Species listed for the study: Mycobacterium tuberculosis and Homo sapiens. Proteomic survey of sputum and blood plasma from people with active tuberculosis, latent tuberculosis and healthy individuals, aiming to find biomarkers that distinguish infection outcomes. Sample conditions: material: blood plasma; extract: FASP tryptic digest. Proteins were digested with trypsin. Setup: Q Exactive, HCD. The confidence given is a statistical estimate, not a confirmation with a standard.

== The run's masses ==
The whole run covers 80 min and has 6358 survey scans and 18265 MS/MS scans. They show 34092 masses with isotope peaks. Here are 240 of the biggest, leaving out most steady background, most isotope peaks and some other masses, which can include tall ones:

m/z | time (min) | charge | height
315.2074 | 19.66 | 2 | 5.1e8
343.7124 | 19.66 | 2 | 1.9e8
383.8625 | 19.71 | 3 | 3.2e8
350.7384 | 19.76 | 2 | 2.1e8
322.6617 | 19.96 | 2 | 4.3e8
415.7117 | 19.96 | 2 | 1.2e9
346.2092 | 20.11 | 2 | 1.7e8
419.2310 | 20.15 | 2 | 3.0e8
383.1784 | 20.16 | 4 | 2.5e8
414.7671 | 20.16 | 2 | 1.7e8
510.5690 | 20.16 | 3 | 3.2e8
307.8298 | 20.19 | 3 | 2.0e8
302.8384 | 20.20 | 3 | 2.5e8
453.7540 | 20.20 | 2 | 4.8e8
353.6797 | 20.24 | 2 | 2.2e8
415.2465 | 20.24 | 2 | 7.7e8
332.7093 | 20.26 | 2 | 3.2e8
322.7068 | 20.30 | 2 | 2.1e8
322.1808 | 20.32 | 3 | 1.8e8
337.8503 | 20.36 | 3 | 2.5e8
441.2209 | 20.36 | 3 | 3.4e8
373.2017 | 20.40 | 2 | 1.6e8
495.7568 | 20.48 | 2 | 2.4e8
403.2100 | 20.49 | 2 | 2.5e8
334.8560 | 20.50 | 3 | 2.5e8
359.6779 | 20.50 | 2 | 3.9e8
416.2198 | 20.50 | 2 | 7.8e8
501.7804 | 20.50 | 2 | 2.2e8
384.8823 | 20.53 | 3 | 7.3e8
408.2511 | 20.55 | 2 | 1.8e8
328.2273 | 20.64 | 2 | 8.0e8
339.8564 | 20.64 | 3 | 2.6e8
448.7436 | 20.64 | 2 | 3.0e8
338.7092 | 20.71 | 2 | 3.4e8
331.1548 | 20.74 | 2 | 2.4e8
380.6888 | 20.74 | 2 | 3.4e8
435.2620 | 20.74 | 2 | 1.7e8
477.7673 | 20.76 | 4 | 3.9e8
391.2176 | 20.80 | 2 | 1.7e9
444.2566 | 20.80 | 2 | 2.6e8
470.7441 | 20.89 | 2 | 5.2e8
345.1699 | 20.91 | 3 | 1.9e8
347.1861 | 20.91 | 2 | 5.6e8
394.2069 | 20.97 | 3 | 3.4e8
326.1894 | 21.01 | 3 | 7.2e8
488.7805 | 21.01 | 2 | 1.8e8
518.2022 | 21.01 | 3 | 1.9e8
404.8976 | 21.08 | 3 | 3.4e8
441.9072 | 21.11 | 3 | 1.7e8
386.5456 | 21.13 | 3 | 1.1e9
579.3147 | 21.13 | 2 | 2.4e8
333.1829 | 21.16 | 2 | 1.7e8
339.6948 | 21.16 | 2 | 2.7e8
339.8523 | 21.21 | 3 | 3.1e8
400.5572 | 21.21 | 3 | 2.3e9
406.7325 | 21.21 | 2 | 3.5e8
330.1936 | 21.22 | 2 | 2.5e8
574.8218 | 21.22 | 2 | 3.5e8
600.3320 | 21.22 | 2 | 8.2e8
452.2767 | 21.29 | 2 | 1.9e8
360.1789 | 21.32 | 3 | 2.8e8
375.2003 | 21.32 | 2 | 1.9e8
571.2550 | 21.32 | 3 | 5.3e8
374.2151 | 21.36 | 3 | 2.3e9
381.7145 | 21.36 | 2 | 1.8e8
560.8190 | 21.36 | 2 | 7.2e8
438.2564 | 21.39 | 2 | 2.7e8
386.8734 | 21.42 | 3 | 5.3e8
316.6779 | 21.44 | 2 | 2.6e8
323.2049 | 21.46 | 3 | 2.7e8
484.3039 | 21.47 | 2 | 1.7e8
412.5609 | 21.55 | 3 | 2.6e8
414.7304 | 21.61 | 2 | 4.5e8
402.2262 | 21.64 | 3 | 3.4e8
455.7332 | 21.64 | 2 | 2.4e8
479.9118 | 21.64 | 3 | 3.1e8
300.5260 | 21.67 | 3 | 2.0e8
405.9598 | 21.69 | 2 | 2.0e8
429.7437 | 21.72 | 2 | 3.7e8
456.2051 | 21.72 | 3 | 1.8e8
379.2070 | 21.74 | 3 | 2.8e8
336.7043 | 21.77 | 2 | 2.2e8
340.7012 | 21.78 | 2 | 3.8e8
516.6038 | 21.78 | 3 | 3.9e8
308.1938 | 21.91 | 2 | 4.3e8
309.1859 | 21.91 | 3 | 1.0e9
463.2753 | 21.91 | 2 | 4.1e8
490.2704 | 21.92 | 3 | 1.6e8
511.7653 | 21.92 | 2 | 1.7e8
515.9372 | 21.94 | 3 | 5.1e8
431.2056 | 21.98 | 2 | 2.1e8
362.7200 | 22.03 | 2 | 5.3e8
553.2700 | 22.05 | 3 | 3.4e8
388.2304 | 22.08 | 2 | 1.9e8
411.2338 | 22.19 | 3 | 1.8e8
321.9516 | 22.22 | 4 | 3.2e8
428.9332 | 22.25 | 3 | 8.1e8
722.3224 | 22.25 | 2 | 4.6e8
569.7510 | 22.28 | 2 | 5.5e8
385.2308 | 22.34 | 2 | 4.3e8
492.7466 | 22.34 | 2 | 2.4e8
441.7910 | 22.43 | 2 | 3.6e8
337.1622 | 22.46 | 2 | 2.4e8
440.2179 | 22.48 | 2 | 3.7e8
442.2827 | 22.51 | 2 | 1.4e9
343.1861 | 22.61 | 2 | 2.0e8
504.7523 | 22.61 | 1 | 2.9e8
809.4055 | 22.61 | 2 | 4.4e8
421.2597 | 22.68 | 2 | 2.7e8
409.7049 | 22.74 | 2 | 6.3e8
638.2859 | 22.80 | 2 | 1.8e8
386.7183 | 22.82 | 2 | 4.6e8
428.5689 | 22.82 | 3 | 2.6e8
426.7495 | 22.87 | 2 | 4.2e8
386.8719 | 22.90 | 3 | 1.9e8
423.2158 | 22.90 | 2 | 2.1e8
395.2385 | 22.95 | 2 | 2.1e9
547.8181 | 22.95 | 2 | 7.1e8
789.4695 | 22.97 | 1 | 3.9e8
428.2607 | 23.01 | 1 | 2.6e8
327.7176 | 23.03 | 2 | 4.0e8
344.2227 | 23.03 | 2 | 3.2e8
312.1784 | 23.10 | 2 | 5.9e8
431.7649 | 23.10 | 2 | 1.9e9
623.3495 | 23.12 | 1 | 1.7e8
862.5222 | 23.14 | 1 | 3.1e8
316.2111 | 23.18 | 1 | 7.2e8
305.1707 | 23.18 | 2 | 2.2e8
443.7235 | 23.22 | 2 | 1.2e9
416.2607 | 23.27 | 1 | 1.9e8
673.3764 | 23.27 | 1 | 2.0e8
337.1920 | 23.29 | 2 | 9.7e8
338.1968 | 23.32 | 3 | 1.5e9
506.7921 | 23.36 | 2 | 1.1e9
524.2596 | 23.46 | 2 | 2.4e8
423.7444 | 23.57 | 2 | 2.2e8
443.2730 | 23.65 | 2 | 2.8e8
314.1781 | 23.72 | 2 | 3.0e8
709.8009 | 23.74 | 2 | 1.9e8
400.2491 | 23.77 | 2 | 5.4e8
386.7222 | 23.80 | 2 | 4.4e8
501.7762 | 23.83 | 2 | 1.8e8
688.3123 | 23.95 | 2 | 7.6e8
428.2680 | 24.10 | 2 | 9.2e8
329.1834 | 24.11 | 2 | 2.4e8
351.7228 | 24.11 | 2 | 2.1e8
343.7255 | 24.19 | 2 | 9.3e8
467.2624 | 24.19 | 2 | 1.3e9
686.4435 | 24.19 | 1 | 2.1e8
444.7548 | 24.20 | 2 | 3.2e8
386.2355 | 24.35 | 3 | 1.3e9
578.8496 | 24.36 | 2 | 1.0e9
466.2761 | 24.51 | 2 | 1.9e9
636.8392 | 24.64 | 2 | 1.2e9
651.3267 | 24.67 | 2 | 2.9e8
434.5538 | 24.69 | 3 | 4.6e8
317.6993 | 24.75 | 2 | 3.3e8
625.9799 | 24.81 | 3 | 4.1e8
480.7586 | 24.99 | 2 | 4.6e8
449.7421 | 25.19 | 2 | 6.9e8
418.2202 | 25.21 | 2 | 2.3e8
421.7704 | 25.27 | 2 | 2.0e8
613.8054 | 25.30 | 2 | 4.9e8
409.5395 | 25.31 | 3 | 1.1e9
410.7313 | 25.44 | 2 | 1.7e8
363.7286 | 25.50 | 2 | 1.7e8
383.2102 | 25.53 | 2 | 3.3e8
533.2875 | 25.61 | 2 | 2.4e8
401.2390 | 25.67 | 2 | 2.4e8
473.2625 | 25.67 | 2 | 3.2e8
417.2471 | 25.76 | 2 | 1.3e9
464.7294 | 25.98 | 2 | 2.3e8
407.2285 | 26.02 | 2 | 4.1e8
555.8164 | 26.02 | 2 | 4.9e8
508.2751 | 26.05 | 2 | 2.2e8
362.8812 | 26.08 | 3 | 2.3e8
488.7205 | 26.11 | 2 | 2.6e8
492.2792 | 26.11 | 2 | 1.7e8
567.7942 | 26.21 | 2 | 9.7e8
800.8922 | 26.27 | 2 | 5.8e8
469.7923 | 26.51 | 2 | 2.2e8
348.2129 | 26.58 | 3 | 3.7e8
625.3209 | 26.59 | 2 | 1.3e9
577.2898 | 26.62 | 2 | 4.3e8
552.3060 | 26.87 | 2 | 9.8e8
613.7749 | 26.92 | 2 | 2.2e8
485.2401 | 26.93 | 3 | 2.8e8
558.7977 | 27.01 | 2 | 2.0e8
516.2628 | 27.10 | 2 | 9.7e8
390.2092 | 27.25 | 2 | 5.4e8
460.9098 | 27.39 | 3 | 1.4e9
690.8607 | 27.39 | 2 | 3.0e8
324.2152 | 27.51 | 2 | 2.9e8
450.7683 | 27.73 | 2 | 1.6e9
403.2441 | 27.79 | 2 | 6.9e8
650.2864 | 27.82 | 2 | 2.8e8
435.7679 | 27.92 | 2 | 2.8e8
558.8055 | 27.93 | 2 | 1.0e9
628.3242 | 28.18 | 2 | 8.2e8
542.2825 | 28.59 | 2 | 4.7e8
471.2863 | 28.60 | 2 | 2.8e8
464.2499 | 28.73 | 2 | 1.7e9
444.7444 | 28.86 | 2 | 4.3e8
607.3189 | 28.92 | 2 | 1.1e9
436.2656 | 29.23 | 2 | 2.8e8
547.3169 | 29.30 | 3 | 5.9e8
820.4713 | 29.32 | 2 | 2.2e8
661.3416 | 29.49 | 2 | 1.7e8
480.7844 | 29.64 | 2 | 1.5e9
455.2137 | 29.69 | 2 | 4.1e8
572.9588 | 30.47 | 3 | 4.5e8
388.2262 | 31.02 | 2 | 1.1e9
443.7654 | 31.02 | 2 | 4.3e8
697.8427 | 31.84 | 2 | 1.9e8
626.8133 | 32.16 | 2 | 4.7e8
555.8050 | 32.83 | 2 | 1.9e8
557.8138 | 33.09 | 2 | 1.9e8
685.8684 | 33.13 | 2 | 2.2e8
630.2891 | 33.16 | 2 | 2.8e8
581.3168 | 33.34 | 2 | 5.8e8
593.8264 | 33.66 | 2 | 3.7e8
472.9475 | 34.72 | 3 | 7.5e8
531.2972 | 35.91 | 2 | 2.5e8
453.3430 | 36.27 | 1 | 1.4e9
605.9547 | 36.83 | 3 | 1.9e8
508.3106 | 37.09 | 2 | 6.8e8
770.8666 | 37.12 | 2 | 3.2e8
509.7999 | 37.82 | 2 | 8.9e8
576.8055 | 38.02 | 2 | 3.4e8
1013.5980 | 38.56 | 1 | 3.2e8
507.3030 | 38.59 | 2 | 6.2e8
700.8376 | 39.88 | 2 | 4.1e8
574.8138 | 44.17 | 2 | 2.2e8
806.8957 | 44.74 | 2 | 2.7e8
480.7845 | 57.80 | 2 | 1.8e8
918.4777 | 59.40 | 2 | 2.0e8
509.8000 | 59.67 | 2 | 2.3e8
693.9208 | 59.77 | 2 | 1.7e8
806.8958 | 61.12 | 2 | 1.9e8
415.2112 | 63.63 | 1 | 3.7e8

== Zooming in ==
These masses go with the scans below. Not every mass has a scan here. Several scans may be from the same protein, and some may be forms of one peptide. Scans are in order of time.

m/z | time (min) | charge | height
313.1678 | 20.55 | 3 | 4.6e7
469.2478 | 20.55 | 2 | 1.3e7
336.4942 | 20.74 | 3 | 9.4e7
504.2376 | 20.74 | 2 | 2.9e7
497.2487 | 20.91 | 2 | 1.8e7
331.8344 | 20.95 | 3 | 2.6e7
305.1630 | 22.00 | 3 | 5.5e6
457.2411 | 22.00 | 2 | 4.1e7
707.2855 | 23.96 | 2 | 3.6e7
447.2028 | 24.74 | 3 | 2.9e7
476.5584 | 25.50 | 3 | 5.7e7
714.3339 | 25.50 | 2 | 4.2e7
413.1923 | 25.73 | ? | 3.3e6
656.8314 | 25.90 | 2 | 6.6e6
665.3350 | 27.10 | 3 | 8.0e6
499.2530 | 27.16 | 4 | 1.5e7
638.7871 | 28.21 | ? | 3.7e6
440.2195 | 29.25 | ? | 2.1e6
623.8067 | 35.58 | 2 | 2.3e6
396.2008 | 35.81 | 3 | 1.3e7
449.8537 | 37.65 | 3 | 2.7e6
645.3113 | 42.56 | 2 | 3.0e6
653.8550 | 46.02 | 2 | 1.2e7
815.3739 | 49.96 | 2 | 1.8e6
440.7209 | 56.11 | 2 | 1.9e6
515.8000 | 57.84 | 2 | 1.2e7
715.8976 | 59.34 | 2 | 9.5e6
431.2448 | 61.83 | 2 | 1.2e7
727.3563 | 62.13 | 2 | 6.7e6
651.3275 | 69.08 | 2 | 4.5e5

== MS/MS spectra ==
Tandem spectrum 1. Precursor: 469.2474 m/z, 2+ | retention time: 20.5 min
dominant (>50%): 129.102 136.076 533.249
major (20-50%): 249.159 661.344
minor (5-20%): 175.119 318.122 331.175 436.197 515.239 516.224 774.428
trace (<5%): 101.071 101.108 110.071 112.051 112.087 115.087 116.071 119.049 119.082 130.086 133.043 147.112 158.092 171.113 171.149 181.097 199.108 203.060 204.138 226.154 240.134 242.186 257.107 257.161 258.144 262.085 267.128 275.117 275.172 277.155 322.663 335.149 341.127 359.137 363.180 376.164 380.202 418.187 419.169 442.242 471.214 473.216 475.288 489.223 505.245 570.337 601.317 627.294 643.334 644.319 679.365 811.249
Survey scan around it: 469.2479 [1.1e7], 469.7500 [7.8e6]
Suggested sequence: YIKPTC(cam)R
Match probability: 0.99
Lower-ranked matches: none
Source protein: Carboxypeptidase B2 (CPB2, Q96IY4)
Annotated peaks:
101.108 → imm(K)
112.087 → imm(R-NH3)
133.043 → imm(C(cam))
136.076 → imm(Y)
158.092 → y1-NH3
171.113 → internal-PT-CO
175.119 → y1
181.097 → internal-PT-H2O
199.108 → internal-PT
226.154 → internal-KP
242.186 → internal-IK
249.159 → a2
262.085 → internal-TC(cam)
267.128 → y4(2+)
277.155 → b2
318.122 → y2-NH3
322.663 → y5-NH3(2+)
331.175 → y5(2+)
335.149 → y2
341.127 → internal-PTC(cam)-H2O
359.137 → internal-PTC(cam)
418.187 → y3-H2O
419.169 → y3-NH3
436.197 → y3
515.239 → y4-H2O
516.224 → y4-NH3
533.249 → y4
643.334 → y5-H2O
644.319 → y5-NH3
661.344 → y5
774.428 → y6

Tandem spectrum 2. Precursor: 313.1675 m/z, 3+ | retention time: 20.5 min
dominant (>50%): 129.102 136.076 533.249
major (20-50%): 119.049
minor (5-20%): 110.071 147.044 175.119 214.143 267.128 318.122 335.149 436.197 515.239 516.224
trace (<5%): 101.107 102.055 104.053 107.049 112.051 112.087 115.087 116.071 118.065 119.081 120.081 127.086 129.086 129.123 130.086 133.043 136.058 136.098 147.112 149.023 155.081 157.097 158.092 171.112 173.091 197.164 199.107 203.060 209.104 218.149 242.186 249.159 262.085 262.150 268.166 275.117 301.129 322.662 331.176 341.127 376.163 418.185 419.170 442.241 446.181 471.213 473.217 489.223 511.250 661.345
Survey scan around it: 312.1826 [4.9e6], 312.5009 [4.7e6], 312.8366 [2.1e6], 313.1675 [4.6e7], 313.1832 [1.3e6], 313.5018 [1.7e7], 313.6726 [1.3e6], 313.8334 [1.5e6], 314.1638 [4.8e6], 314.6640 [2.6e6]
Same neutral mass as scan 1, in a different charge state and at about the same time. Shared peaks include that scan's y1, y2, y3, y4, y4(2+), y5 and y5(2+).
Suggested sequence: YIKPTC(cam)R
Match probability: 0.99
Lower-ranked matches: none
Source protein: Carboxypeptidase B2 (CPB2, Q96IY4)
Annotated peaks:
101.107 → imm(K)
112.087 → imm(R-NH3)
133.043 → imm(C(cam))
136.076 → imm(Y)
158.092 → y1-NH3
171.112 → internal-PT-CO
175.119 → y1
199.107 → internal-PT
242.186 → internal-IK
249.159 → a2
262.085 → internal-TC(cam)
267.128 → y4(2+)
318.122 → y2-NH3
322.662 → y5-NH3(2+)
331.176 → y5(2+)
335.149 → y2
418.185 → y3-H2O
419.170 → y3-NH3
436.197 → y3
515.239 → y4-H2O
516.224 → y4-NH3
533.249 → y4
661.345 → y5

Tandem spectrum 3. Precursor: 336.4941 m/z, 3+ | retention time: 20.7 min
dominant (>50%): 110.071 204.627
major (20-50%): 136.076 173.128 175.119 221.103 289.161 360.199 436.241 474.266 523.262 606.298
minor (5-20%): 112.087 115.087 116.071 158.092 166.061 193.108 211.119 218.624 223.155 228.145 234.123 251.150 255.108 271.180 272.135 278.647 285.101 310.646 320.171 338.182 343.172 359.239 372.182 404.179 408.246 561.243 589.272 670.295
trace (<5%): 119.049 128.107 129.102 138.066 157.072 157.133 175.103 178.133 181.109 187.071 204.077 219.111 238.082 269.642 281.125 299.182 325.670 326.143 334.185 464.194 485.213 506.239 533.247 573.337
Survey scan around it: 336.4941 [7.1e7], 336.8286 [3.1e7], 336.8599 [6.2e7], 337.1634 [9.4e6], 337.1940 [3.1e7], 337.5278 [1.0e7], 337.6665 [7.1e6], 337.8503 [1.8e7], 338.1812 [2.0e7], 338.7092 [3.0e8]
Suggested sequence: SLHM(ox)YANR
Match probability: 0.99
Lower-ranked matches: none
Source protein: Apolipoprotein B-100 (APOB, P04114)
Annotated peaks:
110.071 → imm(H)
112.087 → imm(R-NH3)
136.076 → imm(Y)
158.092 → y1-NH3
173.128 → a2
175.119 → y1
223.155 → internal-LH-CO
251.150 → internal-LH
272.135 → y2-NH3
285.101 → internal-HM(ox)
289.161 → y2
320.171 → b3-H2O
338.182 → b3
343.172 → y3-NH3
360.199 → y3
372.182 → y6-CH4SO(2+)
404.179 → y6(2+)
485.213 → b4
506.239 → y4-NH3
523.262 → y4
606.298 → y5-CH4SO
670.295 → y5
Looks chimeric with: ARAHVDALR, 3+, precursor 336.86. Ions: b2 228.145, b3 299.182, y3 359.239, b4 436.241, y4 474.266, y5 573.337

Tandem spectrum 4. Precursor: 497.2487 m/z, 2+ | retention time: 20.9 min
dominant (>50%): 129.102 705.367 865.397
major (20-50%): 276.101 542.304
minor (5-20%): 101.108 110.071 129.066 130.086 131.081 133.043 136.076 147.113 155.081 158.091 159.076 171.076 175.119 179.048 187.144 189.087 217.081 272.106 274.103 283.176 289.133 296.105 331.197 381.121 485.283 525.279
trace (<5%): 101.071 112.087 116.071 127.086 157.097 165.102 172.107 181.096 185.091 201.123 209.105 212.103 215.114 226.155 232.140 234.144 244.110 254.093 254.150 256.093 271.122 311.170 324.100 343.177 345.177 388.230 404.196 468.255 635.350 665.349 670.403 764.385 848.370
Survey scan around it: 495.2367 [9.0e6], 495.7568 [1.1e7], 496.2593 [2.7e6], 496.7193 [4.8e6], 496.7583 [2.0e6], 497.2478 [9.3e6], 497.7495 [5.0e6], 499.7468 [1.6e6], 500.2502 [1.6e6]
Suggested sequence: KC(cam)YGPGVGR
Match probability: 0.99
Lower-ranked matches: none
Source protein: CD5 antigen-like (CD5L, O43866)
Annotated peaks:
101.108 → a1
112.087 → imm(R-NH3)
133.043 → imm(C(cam))
136.076 → imm(Y)
158.091 → y1-NH3
175.119 → y1
212.103 → internal-GPG
215.114 → y2-NH3
232.140 → y2
254.150 → internal-PGV
271.122 → b2-H2O
272.106 → b2-NH3
289.133 → b2
311.170 → internal-GPGV
381.121 → internal-C(cam)YG
388.230 → y4
468.255 → y5-NH3
485.283 → y5
525.279 → y6-NH3
542.304 → y6
705.367 → y7
848.370 → y8-NH3
865.397 → y8

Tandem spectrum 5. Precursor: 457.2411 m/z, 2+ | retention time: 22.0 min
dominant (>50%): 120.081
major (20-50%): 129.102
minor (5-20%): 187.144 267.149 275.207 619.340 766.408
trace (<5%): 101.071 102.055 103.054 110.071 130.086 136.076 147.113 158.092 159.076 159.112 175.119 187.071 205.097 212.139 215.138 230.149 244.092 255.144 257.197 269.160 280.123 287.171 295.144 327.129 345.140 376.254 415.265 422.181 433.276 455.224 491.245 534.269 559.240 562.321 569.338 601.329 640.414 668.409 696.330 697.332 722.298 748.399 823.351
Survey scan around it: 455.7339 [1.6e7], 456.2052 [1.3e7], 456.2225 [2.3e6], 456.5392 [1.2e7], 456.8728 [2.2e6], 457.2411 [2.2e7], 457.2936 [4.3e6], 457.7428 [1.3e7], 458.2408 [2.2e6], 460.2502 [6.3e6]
Suggested sequence: FFGEGTKK
Match probability: 0.99
Lower-ranked matches: none
Source protein: Apolipoprotein B-100 (APOB, P04114)
Annotated peaks:
102.055 → imm(E)
120.081 → imm(F)
129.102 → y1-H2O
130.086 → y1-NH3
147.113 → y1
159.076 → internal-GT
187.071 → internal-GE
205.097 → internal-FG
212.139 → internal-TK-H2O
230.149 → internal-TK
244.092 → internal-GEG
257.197 → y2-H2O
267.149 → a2
269.160 → internal-GTK-H2O
275.207 → y2
287.171 → internal-GTK
295.144 → b2
345.140 → internal-GEGT
376.254 → y3
415.265 → y4-H2O
433.276 → y4
562.321 → y5
601.329 → y6-H2O
619.340 → y6
748.399 → y7-H2O
766.408 → y7
Looks chimeric with: LEDSVTYHC(cam)SR, 3+, precursor 456.20. Ions: y1 175.119, y3 422.181, y4 559.240, y5 722.298, y6 823.351

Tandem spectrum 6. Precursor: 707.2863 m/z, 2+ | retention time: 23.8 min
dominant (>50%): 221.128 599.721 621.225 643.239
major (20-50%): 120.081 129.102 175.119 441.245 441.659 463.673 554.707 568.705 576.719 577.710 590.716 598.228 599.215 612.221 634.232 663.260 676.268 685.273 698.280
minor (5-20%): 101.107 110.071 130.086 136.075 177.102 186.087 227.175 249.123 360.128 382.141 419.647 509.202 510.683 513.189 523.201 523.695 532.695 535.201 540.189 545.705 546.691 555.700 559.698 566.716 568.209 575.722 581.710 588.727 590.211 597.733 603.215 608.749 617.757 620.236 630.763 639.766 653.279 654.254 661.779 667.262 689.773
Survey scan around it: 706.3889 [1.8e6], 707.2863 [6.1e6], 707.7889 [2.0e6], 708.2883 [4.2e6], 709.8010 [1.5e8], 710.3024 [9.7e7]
Suggested sequence: unidentified

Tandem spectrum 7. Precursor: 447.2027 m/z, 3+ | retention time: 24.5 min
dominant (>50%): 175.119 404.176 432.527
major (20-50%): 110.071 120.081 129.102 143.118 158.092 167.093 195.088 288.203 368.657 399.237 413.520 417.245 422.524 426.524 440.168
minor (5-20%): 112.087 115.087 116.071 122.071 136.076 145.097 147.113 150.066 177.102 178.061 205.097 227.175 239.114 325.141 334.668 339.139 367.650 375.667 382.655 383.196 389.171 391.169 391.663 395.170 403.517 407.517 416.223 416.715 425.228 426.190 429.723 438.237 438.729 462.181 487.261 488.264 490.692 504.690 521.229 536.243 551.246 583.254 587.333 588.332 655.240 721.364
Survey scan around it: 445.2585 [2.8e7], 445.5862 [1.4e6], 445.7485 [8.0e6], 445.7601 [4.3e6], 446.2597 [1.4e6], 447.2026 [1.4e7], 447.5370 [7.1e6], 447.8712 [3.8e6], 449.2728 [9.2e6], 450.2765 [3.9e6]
Suggested sequence: unassigned

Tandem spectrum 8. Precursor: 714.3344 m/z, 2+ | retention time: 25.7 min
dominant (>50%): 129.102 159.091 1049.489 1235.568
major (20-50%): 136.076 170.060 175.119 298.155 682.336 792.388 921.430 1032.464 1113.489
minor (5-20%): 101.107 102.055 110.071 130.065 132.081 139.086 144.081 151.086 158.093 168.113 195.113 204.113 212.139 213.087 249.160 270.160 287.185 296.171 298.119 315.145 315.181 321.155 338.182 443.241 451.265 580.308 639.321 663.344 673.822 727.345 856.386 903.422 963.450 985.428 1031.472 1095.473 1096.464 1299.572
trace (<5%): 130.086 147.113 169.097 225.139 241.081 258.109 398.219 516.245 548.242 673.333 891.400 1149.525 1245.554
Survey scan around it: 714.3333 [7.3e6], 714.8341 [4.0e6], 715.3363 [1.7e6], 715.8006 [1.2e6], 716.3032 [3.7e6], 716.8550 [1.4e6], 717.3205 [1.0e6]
Suggested sequence: KWQEEM(ox)ELYR
Match probability: 0.99
Lower-ranked matches: none
Source protein: Apolipoprotein A-I (APOA1, P02647)
Annotated peaks:
101.107 → a1
102.055 → imm(E)
136.076 → imm(Y)
158.093 → y1-NH3
159.091 → imm(W)
175.119 → y1
287.185 → a2
298.155 → b2-NH3
315.181 → b2
321.155 → y2-NH3
338.182 → y2
443.241 → b3
451.265 → y3
548.242 → y8-H2O(2+)
580.308 → y4
663.344 → y5-CH4SO
682.336 → prec-CH4SO(2+)
727.345 → y5
792.388 → y6-CH4SO
856.386 → y6
921.430 → y7-CH4SO
985.428 → y7
1049.489 → y8-CH4SO
1095.473 → y8-H2O
1096.464 → y8-NH3
1113.489 → y8
1235.568 → y9-CH4SO
1299.572 → y9

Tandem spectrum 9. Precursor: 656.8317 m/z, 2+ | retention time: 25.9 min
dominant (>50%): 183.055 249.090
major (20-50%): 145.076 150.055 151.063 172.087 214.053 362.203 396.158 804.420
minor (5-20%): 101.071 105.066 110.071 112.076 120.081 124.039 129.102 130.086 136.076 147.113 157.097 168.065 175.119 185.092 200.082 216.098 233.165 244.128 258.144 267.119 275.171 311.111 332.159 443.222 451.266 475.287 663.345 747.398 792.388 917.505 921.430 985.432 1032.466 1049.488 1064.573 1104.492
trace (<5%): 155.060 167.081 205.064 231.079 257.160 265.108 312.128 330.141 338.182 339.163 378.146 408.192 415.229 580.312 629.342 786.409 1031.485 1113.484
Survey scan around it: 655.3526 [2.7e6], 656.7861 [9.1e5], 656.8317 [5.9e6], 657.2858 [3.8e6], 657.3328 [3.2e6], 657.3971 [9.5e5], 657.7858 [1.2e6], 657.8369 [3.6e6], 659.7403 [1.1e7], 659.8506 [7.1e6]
Suggested sequence: TM(ox)FIGGSQLSQK
Match probability: 0.99
Lower-ranked matches: none
Source protein: Phosphatidylinositol-glycan-specific phospholipase D (GPLD1, P80108)
Annotated peaks:
101.071 → imm(Q)
120.081 → imm(F)
129.102 → y1-H2O
130.086 → y1-NH3
147.113 → y1
185.092 → b2-CH4SO
231.079 → b2-H2O
249.090 → b2
257.160 → y2-H2O
258.144 → y2-NH3
275.171 → y2
330.141 → internal-GGSQ
332.159 → b3-CH4SO
362.203 → y3
378.146 → b3-H2O
396.158 → b3
408.192 → internal-M(ox)FI
475.287 → y4
747.398 → y7
786.409 → y8-H2O
804.420 → y8
917.505 → y9
1064.573 → y10

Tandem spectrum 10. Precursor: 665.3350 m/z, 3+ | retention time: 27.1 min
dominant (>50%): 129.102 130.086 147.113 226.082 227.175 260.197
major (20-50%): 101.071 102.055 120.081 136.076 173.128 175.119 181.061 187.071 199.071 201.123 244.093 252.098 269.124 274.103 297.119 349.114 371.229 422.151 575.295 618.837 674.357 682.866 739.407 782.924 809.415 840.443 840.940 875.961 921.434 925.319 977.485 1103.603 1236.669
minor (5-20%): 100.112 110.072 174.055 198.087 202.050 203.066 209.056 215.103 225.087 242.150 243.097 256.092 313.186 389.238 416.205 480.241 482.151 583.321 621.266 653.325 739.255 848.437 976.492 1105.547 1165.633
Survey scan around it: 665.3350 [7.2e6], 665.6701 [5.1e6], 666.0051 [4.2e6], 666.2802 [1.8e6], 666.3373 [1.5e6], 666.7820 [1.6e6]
Suggested sequence: ENADSLQASLRPHADELK
Match probability: 0.99
Lower-ranked matches: none
Source protein: Apolipoprotein A-IV (APOA4, P06727)
Annotated peaks:
101.071 → imm(Q)
102.055 → a1
110.072 → imm(H)
129.102 → y1-H2O
130.086 → y1-NH3
147.113 → y1
173.128 → internal-SL-CO
187.071 → internal-AD
201.123 → internal-SL
203.066 → internal-DS
226.082 → b2-H2O
242.150 → internal-LQ
244.093 → b2
256.092 → internal-ADS-H2O
260.197 → y2
274.103 → internal-ADS
297.119 → b3-H2O
313.186 → internal-LQA
371.229 → y3-H2O
389.238 → y3
583.321 → y10(2+)
618.837 → y11(2+)
674.357 → y12-NH3(2+)
682.866 → y12(2+)
739.407 → y13(2+)
782.924 → y14(2+)
809.415 → y7
840.443 → y15(2+)
840.940 → y15(2+) isotope
875.961 → y16(2+)
1165.633 → y10
1236.669 → y11

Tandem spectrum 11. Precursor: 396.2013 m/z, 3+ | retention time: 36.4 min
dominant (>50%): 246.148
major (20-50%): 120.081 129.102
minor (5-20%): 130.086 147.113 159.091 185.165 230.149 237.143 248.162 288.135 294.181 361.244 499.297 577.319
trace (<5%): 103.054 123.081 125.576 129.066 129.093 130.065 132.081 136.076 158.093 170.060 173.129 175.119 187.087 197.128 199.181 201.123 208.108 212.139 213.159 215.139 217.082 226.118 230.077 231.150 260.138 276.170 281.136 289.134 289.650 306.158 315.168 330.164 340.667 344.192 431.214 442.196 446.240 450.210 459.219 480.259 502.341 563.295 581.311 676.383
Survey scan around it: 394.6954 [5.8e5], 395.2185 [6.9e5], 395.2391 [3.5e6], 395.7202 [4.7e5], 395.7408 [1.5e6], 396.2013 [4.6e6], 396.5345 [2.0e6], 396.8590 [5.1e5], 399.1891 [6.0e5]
Suggested sequence: TKNDFTWFK
Match probability: 0.99
Lower-ranked matches: none
Source protein: Complement factor H (CFH, P08603)
Annotated peaks:
120.081 → imm(F)
129.102 → y1-H2O
130.086 → y1-NH3
147.113 → y1
159.091 → imm(W)
212.139 → b2-H2O
230.149 → b2
231.150 → b2 isotope
276.170 → y2-H2O
294.181 → y2
344.192 → b3
442.196 → b4-NH3
459.219 → b4
480.259 → y3
563.295 → y4-H2O
581.311 → y4

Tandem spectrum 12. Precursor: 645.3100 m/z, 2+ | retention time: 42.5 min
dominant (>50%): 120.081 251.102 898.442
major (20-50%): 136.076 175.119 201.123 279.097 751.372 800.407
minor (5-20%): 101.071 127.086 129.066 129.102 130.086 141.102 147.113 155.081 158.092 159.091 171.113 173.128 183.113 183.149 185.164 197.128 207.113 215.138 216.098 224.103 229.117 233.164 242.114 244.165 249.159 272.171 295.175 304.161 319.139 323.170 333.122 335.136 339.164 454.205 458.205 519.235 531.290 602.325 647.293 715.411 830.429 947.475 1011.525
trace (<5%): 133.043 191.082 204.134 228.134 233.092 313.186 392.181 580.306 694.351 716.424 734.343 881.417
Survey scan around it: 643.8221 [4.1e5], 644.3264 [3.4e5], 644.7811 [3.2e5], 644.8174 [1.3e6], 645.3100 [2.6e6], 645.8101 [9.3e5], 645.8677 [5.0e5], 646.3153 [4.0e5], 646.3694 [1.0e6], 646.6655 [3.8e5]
Suggested sequence: DYIFGNYIER
Match probability: 0.99
Lower-ranked matches: none
Source protein: Inter-alpha-trypsin inhibitor heavy chain H3 (ITIH3, Q06033)
Annotated peaks:
120.081 → imm(F)
136.076 → imm(Y)
158.092 → y1-NH3
175.119 → y1
251.102 → a2
279.097 → b2
304.161 → y2
319.139 → internal-FGN
335.136 → internal-GNY
339.164 → y5-NH3(2+)
392.181 → b3
580.306 → y4
694.351 → y5
734.343 → y6-NH3
751.372 → y6
881.417 → y7-NH3
898.442 → y7
1011.525 → y8

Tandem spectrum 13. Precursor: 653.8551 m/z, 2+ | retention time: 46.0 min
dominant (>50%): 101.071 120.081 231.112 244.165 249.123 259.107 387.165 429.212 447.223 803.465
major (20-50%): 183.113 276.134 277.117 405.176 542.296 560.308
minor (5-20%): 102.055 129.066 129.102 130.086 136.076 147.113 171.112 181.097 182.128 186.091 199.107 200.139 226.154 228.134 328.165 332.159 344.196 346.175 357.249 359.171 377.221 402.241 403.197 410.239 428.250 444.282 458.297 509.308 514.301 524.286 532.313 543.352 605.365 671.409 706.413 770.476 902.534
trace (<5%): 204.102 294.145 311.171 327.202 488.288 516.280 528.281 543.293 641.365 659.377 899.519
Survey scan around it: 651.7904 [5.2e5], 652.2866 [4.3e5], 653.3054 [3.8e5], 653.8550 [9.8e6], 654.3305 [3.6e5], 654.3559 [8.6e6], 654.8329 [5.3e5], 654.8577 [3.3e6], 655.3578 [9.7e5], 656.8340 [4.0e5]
Suggested sequence: EFQVPTFTIPK
Match probability: 0.99
Lower-ranked matches: none
Source protein: Apolipoprotein B-100 (APOB, P04114)
Annotated peaks:
101.071 → imm(Q)
102.055 → a1
120.081 → imm(F)
129.102 → y1-H2O
130.086 → y1-NH3
147.113 → y1
171.112 → internal-PT-CO
181.097 → internal-PT-H2O
199.107 → internal-PT
200.139 → internal-QV-CO
226.154 → y2-H2O
228.134 → internal-QV
244.165 → y2
249.123 → a2
259.107 → b2-H2O
276.134 → internal-FQ
277.117 → b2
328.165 → internal-PTF-H2O
346.175 → internal-PTF
357.249 → y3
387.165 → b3-H2O
405.176 → b3
447.223 → internal-PTFT
458.297 → y4
560.308 → internal-PTFTI
605.365 → y5
706.413 → y6
803.465 → y7
902.534 → y8

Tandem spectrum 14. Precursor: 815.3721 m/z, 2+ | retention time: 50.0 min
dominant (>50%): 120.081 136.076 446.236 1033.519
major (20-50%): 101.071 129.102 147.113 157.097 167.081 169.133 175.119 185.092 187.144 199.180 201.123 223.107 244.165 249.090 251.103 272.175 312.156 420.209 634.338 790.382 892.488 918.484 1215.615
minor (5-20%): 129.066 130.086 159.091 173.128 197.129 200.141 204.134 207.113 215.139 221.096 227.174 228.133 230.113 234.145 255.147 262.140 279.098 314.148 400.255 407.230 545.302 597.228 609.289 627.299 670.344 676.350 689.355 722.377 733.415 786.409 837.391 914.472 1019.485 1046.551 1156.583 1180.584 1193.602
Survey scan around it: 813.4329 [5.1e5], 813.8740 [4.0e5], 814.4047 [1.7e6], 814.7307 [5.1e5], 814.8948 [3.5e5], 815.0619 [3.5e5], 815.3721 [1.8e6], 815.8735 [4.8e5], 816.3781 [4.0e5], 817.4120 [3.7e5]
Suggested sequence: M(ox)TSNFPVDLSDYPK
Match probability: 0.99
Lower-ranked matches: none
Source protein: Apolipoprotein B-100 (APOB, P04114)
Annotated peaks:
120.081 → imm(F)
129.102 → y1-H2O
130.086 → y1-NH3
136.076 → imm(Y)
147.113 → y1
185.092 → b2-CH4SO
221.096 → a2
244.165 → y2
249.090 → b2
312.156 → internal-PVD
407.230 → y3
597.228 → b5
609.289 → y5
627.299 → internal-PVDLSD
722.377 → y6
837.391 → y7
1033.519 → y9
1180.584 → y10
Looks chimeric with: YSPSFQGQVTISADK, 2+, precursor 814.40. Ions: b2 251.103, y2 262.140, y4 420.209, y6 634.338, y9 918.484, y10 1046.551

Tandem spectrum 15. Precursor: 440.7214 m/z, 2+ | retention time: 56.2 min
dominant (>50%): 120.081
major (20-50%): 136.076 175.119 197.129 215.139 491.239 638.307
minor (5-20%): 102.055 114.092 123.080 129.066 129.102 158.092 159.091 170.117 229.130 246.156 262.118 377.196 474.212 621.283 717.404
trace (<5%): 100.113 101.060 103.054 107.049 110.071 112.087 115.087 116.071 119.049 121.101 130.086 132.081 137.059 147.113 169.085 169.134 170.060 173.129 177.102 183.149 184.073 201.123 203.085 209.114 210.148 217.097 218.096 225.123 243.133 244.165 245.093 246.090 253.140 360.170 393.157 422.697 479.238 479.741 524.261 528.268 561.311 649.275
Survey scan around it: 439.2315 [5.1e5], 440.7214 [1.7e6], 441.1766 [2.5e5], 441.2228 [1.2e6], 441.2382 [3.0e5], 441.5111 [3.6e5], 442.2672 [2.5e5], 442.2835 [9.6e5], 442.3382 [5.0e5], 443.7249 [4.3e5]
Suggested sequence: EIFNMAR
Match probability: 0.99
Lower-ranked matches: none
Source protein: Apolipoprotein B-100 (APOB, P04114)
Annotated peaks:
102.055 → a1
112.087 → imm(R-NH3)
120.081 → imm(F)
158.092 → y1-NH3
175.119 → y1
203.085 → internal-MA
215.139 → a2
218.096 → internal-NM-CO
225.123 → b2-H2O
229.130 → y2-NH3
243.133 → b2
246.090 → internal-NM
246.156 → y2
262.118 → internal-FN
360.170 → y3-NH3
377.196 → y3
393.157 → internal-FNM
474.212 → y4-NH3
491.239 → y4
621.283 → y5-NH3
638.307 → y5

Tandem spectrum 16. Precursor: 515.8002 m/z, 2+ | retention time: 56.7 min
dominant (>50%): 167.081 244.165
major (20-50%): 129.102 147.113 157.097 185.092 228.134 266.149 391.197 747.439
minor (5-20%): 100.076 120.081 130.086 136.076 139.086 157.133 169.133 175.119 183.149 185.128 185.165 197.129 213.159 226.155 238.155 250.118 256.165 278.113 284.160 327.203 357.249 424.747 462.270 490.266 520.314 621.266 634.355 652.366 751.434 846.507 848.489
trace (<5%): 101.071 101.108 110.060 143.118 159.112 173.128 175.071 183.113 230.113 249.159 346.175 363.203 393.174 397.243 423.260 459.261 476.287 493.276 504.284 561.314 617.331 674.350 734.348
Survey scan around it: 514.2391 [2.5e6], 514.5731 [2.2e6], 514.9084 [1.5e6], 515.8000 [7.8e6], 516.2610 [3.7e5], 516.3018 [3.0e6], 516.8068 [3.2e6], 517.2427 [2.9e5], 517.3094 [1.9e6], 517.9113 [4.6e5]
Against scan 13, the neutral mass is about 276.11 Da lighter. Shared peaks include scan 13's y1, y2 and y3.
Suggested sequence: QVPTFTIPK
Match probability: 0.95
Lower-ranked matches: none
Source protein: Apolipoprotein B-100 (APOB, P04114)
Annotated peaks:
101.071 → a1
101.108 → imm(K)
120.081 → imm(F)
129.102 → y1-H2O
130.086 → y1-NH3
147.113 → y1
226.155 → y2-H2O
228.134 → b2
244.165 → y2
346.175 → internal-PTF
357.249 → y3
459.261 → internal-FTIP
674.350 → b6

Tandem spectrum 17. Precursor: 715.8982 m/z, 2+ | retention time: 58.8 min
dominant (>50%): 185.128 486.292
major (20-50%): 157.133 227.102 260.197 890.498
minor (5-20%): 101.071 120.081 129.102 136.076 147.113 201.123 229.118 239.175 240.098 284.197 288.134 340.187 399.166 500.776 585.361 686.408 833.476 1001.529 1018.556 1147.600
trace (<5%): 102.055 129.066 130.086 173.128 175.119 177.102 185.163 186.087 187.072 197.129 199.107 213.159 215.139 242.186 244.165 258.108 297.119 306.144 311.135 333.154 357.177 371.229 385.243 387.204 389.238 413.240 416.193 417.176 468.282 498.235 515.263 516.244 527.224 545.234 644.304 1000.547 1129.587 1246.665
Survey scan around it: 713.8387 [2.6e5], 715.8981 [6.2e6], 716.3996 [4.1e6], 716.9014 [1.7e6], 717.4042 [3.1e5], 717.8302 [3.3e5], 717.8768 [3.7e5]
Suggested sequence: ALVEQGFTVPEIK
Match probability: 0.99
Lower-ranked matches: none
Source protein: Apolipoprotein B-100 (APOB, P04114)
Annotated peaks:
101.071 → imm(Q)
102.055 → imm(E)
120.081 → imm(F)
129.102 → y1-H2O
130.086 → y1-NH3
147.113 → y1
157.133 → a2
173.128 → internal-TV-CO
185.128 → b2
185.163 → internal-LV-CO
186.087 → internal-QG
197.129 → internal-VP
199.107 → internal-PE-CO
201.123 → internal-TV
213.159 → internal-LV
227.102 → internal-PE
229.118 → internal-VE
240.098 → internal-EQ-H2O
242.186 → y2-H2O
258.108 → internal-EQ
260.197 → y2
284.197 → b3
288.134 → internal-GFT-H2O
306.144 → internal-GFT
333.154 → internal-QGF
340.187 → internal-PEI
357.177 → internal-VEQ
371.229 → y3-H2O
385.243 → a4
389.238 → y3
413.240 → b4
468.282 → y4-H2O
486.292 → y4
500.776 → y9-H2O(2+)
585.361 → y5
686.408 → y6
833.476 → y7
890.498 → y8
1000.547 → y9-H2O
1001.529 → y9-NH3
1018.556 → y9
1129.587 → y10-H2O
1147.600 → y10
1246.665 → y11

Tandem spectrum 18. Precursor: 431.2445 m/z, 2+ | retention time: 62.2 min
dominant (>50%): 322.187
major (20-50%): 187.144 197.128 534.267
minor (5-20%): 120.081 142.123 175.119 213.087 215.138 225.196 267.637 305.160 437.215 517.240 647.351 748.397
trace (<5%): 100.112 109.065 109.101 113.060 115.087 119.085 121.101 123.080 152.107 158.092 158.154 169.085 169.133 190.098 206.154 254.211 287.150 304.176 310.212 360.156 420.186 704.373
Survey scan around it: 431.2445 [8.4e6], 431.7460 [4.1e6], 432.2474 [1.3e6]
Suggested sequence: ITLPDFR
Match probability: 0.99
Lower-ranked matches: none
Source protein: Apolipoprotein B-100 (APOB, P04114)
Annotated peaks:
120.081 → imm(F)
158.092 → y1-NH3
175.119 → y1
187.144 → a2
197.128 → b2-H2O
213.087 → internal-PD
215.138 → b2
267.637 → y4(2+)
304.176 → y2-H2O
305.160 → y2-NH3
310.212 → b3-H2O
322.187 → y2
360.156 → internal-PDF
420.186 → y3-NH3
437.215 → y3
517.240 → y4-NH3
534.267 → y4
647.351 → y5
748.397 → y6

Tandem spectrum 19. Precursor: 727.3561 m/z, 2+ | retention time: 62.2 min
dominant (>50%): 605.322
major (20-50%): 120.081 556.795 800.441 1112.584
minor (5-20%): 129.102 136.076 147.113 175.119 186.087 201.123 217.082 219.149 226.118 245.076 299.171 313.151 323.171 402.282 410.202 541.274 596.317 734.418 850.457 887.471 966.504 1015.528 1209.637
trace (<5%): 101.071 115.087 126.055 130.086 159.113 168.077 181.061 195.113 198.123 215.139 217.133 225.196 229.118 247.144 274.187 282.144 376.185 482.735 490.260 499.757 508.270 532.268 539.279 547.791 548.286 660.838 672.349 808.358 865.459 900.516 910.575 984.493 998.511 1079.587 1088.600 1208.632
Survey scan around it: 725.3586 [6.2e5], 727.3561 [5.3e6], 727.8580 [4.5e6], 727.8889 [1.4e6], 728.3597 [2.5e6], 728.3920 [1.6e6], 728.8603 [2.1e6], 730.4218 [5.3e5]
Suggested sequence: DEPPQSPWDRVK
Match probability: 0.99
Lower-ranked matches: none
Source protein: Apolipoprotein A-I (APOA1, P02647)
Annotated peaks:
101.071 → imm(Q)
129.102 → y1-H2O
130.086 → y1-NH3
147.113 → y1
195.113 → internal-PP
198.123 → internal-PQ-CO
217.082 → a2
226.118 → internal-PQ
245.076 → b2
313.151 → internal-PQS
323.171 → internal-PPQ
402.282 → y3
410.202 → internal-PPQS
499.757 → y8-NH3(2+)
508.270 → y8(2+)
547.791 → y9-H2O(2+)
548.286 → y9-NH3(2+)
556.795 → y9(2+)
596.317 → y10-H2O(2+)
605.322 → y10(2+)
660.838 → y11-H2O(2+)
800.441 → y6
887.471 → y7
998.511 → y8-NH3
1015.528 → y8
1112.584 → y9
1209.637 → y10

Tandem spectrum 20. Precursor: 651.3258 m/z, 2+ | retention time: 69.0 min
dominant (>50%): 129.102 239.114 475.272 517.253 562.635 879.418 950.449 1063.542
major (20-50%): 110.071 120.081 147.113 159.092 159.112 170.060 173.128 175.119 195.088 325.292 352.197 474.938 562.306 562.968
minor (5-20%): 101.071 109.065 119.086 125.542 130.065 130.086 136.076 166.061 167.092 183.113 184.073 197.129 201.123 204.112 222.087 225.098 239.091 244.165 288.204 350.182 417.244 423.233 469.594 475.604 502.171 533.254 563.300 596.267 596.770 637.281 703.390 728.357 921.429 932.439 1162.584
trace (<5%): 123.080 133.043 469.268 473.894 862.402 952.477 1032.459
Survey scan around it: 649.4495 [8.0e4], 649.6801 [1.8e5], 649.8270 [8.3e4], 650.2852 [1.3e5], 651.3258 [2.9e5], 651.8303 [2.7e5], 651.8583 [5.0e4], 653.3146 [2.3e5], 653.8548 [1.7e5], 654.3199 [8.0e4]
Suggested sequence: THLAPYSDELR
Match probability: 0.99
Lower-ranked matches: none
Source protein: Apolipoprotein A-I (APOA1, P02647)
Annotated peaks:
110.071 → imm(H)
136.076 → imm(Y)
175.119 → y1
239.114 → b2
288.204 → y2
352.197 → b3
417.244 → y3
423.233 → b4
862.402 → y7-NH3
879.418 → y7
932.439 → y8-H2O
950.449 → y8
1063.542 → y9

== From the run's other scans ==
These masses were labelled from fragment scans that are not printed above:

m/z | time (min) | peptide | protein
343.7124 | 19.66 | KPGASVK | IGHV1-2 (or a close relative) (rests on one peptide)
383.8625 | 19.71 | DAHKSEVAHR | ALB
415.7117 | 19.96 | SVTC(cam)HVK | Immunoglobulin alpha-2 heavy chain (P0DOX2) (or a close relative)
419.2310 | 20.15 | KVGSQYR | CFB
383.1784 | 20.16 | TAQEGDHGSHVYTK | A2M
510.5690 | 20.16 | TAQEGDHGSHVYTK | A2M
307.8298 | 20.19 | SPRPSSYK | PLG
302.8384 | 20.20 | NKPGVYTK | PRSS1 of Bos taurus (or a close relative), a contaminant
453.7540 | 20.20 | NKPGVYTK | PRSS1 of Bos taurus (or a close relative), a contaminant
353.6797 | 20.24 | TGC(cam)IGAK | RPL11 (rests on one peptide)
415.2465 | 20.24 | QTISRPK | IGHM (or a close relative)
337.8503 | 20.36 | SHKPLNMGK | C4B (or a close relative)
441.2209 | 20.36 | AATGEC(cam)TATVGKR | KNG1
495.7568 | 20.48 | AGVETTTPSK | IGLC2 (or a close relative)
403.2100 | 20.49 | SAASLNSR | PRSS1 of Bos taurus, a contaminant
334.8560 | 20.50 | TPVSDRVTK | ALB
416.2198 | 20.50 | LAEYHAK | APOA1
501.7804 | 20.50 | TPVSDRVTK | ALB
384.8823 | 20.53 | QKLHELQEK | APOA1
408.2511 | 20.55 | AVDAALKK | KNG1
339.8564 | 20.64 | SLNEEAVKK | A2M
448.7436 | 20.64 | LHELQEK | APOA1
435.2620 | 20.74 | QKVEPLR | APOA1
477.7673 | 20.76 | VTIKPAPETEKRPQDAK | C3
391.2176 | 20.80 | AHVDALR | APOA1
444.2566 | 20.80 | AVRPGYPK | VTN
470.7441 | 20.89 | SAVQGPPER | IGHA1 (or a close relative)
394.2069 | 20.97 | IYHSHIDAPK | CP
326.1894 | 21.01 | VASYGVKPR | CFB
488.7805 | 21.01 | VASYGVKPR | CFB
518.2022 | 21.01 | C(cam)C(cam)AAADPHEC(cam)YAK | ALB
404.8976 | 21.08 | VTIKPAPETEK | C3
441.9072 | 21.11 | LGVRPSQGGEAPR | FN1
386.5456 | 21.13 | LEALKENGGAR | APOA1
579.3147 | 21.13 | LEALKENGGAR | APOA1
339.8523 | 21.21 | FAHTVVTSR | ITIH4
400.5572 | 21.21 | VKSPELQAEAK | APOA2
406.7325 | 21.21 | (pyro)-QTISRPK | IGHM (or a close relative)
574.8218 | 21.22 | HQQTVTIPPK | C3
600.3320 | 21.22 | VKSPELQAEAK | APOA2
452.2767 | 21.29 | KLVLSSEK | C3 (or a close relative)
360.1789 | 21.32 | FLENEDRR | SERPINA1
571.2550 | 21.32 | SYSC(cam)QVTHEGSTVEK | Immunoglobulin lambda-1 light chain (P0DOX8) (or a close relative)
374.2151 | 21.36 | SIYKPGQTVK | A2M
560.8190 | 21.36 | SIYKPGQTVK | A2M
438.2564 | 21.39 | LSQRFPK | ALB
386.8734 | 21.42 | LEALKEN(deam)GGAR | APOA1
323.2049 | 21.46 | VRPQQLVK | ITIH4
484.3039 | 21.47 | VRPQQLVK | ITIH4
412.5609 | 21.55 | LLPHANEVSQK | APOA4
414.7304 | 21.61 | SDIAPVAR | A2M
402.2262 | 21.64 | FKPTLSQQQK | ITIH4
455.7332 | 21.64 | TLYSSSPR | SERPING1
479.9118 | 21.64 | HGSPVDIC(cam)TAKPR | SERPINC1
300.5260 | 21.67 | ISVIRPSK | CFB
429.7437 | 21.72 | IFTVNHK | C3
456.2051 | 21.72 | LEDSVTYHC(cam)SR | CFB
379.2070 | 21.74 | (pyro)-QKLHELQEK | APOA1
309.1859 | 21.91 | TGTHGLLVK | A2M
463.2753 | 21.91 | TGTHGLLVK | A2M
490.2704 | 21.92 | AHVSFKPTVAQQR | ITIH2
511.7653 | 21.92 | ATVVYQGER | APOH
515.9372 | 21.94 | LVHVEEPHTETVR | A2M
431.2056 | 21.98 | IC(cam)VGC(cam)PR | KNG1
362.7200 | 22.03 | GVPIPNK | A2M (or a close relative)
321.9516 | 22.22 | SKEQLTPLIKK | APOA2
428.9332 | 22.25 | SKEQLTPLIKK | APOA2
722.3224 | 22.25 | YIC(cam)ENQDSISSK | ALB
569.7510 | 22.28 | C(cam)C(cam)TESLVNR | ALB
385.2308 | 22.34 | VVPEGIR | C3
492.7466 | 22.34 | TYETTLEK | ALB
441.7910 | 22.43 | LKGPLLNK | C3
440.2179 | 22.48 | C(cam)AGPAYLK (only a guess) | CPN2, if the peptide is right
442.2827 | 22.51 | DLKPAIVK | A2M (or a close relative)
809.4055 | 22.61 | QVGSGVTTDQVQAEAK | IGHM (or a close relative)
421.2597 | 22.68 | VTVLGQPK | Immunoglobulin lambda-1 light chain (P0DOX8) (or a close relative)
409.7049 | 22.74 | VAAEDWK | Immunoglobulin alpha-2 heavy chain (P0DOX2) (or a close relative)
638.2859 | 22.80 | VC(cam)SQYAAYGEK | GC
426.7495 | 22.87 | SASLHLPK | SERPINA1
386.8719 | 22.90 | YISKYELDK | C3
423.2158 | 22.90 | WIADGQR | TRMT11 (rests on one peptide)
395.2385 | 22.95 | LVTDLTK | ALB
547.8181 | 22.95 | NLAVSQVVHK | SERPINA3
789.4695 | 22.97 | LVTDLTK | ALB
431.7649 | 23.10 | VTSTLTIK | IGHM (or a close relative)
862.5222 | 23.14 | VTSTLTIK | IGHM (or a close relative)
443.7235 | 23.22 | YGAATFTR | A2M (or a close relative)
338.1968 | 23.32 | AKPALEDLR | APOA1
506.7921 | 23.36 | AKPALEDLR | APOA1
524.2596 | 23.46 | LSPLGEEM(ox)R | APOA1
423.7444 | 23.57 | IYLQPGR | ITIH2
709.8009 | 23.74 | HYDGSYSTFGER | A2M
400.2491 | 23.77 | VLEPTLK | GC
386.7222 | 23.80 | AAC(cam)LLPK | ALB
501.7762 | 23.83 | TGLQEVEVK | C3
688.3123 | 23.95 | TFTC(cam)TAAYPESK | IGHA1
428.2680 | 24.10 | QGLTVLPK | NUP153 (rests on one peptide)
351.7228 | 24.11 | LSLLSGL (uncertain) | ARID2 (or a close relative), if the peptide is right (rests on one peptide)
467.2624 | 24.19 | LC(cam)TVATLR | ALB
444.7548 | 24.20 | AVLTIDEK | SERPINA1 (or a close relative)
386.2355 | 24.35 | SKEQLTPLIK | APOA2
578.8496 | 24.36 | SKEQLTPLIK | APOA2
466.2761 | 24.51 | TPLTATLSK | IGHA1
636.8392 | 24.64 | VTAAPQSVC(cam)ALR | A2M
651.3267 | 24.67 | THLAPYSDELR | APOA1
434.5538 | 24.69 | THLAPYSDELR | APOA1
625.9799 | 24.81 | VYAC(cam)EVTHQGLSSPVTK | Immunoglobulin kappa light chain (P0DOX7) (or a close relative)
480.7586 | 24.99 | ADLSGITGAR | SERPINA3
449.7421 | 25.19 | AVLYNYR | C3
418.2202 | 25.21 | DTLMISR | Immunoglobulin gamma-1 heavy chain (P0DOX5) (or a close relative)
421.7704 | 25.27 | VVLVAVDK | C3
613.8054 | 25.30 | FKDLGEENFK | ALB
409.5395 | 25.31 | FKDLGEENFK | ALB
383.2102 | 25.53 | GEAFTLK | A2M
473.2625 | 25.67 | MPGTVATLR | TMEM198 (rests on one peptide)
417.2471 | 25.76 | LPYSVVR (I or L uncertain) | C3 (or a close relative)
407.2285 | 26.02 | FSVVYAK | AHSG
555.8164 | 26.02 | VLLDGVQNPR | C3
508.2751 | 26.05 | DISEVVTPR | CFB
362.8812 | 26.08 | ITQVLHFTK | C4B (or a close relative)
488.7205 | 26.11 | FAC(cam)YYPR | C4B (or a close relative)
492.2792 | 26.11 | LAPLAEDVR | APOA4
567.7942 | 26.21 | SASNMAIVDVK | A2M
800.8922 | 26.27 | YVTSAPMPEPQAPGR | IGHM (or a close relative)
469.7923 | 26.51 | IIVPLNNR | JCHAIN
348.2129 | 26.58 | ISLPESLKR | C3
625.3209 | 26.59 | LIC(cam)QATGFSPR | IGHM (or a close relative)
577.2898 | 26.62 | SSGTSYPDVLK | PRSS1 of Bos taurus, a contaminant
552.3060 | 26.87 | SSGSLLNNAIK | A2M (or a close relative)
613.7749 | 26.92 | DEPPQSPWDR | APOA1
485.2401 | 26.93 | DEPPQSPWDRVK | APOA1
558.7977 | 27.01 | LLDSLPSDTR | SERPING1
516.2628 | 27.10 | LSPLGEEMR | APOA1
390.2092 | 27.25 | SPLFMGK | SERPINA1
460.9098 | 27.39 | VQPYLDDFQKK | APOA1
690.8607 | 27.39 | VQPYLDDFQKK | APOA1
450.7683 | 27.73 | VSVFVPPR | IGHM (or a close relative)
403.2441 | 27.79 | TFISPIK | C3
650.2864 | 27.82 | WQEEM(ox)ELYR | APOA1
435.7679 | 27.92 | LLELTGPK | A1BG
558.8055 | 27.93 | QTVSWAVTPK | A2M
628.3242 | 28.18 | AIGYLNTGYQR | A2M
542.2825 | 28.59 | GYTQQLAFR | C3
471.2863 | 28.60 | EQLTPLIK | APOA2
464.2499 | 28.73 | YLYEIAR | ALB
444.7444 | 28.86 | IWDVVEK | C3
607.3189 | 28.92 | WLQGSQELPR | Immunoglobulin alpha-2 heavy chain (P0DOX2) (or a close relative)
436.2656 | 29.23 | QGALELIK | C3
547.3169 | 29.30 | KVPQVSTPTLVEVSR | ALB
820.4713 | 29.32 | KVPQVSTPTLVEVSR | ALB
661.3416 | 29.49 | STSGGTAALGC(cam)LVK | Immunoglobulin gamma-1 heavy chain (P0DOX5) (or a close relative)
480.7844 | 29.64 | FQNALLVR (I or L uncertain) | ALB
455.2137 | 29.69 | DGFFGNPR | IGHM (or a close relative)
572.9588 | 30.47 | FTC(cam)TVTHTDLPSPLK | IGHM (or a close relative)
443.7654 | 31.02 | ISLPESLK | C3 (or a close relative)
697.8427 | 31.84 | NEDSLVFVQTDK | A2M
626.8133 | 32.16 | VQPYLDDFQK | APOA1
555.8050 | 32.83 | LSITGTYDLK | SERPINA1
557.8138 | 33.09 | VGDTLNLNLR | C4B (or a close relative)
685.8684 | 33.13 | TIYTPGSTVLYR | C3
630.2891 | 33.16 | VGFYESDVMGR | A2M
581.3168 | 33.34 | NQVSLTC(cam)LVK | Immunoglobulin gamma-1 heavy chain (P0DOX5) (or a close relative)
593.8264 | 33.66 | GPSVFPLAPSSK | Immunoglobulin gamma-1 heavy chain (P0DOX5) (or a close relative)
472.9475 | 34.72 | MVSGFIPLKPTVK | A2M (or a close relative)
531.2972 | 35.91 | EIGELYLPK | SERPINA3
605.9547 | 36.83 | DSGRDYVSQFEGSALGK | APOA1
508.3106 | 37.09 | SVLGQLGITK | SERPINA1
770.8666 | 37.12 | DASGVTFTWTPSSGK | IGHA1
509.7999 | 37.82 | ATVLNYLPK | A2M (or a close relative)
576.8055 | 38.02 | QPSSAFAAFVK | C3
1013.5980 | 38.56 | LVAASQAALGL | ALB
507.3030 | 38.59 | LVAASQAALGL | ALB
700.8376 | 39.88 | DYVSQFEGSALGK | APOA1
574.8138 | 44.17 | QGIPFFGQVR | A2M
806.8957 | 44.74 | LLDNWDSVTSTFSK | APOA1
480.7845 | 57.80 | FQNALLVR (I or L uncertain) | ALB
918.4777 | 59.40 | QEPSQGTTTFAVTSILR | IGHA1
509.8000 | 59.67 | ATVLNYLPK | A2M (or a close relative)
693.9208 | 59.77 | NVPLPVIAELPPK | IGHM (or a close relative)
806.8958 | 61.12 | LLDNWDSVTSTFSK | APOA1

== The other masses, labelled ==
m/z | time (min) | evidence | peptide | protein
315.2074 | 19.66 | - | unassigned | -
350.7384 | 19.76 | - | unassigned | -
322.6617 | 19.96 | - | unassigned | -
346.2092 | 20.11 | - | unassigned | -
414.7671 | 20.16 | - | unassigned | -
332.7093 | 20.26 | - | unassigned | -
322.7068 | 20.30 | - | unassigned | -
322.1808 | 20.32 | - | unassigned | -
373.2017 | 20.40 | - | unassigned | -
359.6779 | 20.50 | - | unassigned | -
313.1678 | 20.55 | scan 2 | YIKPTC(cam)R | CPB2
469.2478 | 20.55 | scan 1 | YIKPTC(cam)R | CPB2
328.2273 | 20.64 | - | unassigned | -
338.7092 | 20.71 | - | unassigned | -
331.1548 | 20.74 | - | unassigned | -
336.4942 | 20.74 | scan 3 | SLHM(ox)YANR | APOB
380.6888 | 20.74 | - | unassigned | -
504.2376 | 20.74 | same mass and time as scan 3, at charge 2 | SLHM(ox)YANR | APOB
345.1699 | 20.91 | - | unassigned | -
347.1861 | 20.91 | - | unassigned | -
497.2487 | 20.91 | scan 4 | KC(cam)YGPGVGR | CD5L
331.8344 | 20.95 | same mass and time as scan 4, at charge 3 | KC(cam)YGPGVGR | CD5L
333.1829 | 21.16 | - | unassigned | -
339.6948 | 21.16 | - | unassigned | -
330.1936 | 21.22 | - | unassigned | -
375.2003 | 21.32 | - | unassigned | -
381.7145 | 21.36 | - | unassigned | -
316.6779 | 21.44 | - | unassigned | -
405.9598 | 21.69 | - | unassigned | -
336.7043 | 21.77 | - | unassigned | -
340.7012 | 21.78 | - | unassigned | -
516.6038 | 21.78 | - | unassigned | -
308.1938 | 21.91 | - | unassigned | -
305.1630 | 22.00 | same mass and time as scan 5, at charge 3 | FFGEGTKK | APOB
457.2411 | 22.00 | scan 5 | FFGEGTKK | APOB
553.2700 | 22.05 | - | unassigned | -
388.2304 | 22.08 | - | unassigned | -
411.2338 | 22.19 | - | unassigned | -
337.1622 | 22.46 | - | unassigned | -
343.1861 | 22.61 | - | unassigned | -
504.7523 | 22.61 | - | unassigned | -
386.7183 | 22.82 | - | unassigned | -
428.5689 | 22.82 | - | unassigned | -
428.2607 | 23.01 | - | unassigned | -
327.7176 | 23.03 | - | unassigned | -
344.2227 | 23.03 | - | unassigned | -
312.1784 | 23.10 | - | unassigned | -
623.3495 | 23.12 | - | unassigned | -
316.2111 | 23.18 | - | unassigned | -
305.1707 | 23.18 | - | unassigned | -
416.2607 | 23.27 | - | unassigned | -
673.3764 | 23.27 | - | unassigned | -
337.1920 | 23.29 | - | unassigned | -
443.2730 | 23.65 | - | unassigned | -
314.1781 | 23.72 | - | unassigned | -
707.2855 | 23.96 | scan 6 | unassigned | -
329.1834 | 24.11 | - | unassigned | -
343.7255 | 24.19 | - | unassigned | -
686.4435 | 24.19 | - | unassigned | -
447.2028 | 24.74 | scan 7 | unassigned | -
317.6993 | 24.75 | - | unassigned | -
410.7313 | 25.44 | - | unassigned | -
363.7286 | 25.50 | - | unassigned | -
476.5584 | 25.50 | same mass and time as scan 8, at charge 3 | KWQEEM(ox)ELYR | APOA1
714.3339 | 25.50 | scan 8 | KWQEEM(ox)ELYR | APOA1
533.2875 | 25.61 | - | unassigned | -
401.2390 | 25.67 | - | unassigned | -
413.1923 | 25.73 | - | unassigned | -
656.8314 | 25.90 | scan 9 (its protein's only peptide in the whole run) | TM(ox)FIGGSQLSQK | GPLD1 (rests on one peptide)
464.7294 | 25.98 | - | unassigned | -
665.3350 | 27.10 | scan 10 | ENADSLQASLRPHADELK | APOA4
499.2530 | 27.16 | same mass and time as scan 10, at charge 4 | ENADSLQASLRPHADELK | APOA4
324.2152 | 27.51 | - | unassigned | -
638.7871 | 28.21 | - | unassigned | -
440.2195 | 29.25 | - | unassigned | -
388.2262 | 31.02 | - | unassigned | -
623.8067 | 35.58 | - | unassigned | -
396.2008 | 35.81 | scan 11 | TKNDFTWFK | CFH
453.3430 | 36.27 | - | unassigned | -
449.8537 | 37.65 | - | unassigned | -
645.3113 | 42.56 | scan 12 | DYIFGNYIER | ITIH3
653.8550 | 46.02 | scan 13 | EFQVPTFTIPK | APOB
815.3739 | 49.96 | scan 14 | M(ox)TSNFPVDLSDYPK | APOB
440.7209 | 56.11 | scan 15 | EIFNMAR | APOB
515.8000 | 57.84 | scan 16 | QVPTFTIPK | APOB
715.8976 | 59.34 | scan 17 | ALVEQGFTVPEIK | APOB
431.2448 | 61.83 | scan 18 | ITLPDFR | APOB
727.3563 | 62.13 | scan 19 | DEPPQSPWDRVK | APOA1
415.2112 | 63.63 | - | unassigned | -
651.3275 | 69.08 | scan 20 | THLAPYSDELR | APOA1

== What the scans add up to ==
- Scans 3, 5, 13, 14, 15, 16, 17 and 18: 8 peptides of Apolipoprotein B-100 (APOB, P04114). These scans cover residues 298-305, 428-434, 1189-1210, 1334-1344, 2579-2591 and 2706-2712 of its 4563 residues.
- Scans 8, 19 and 20: 3 peptides of Apolipoprotein A-I (APOA1, P02647). These scans cover residues 25-36, 131-140 and 185-195 of its 267 residues.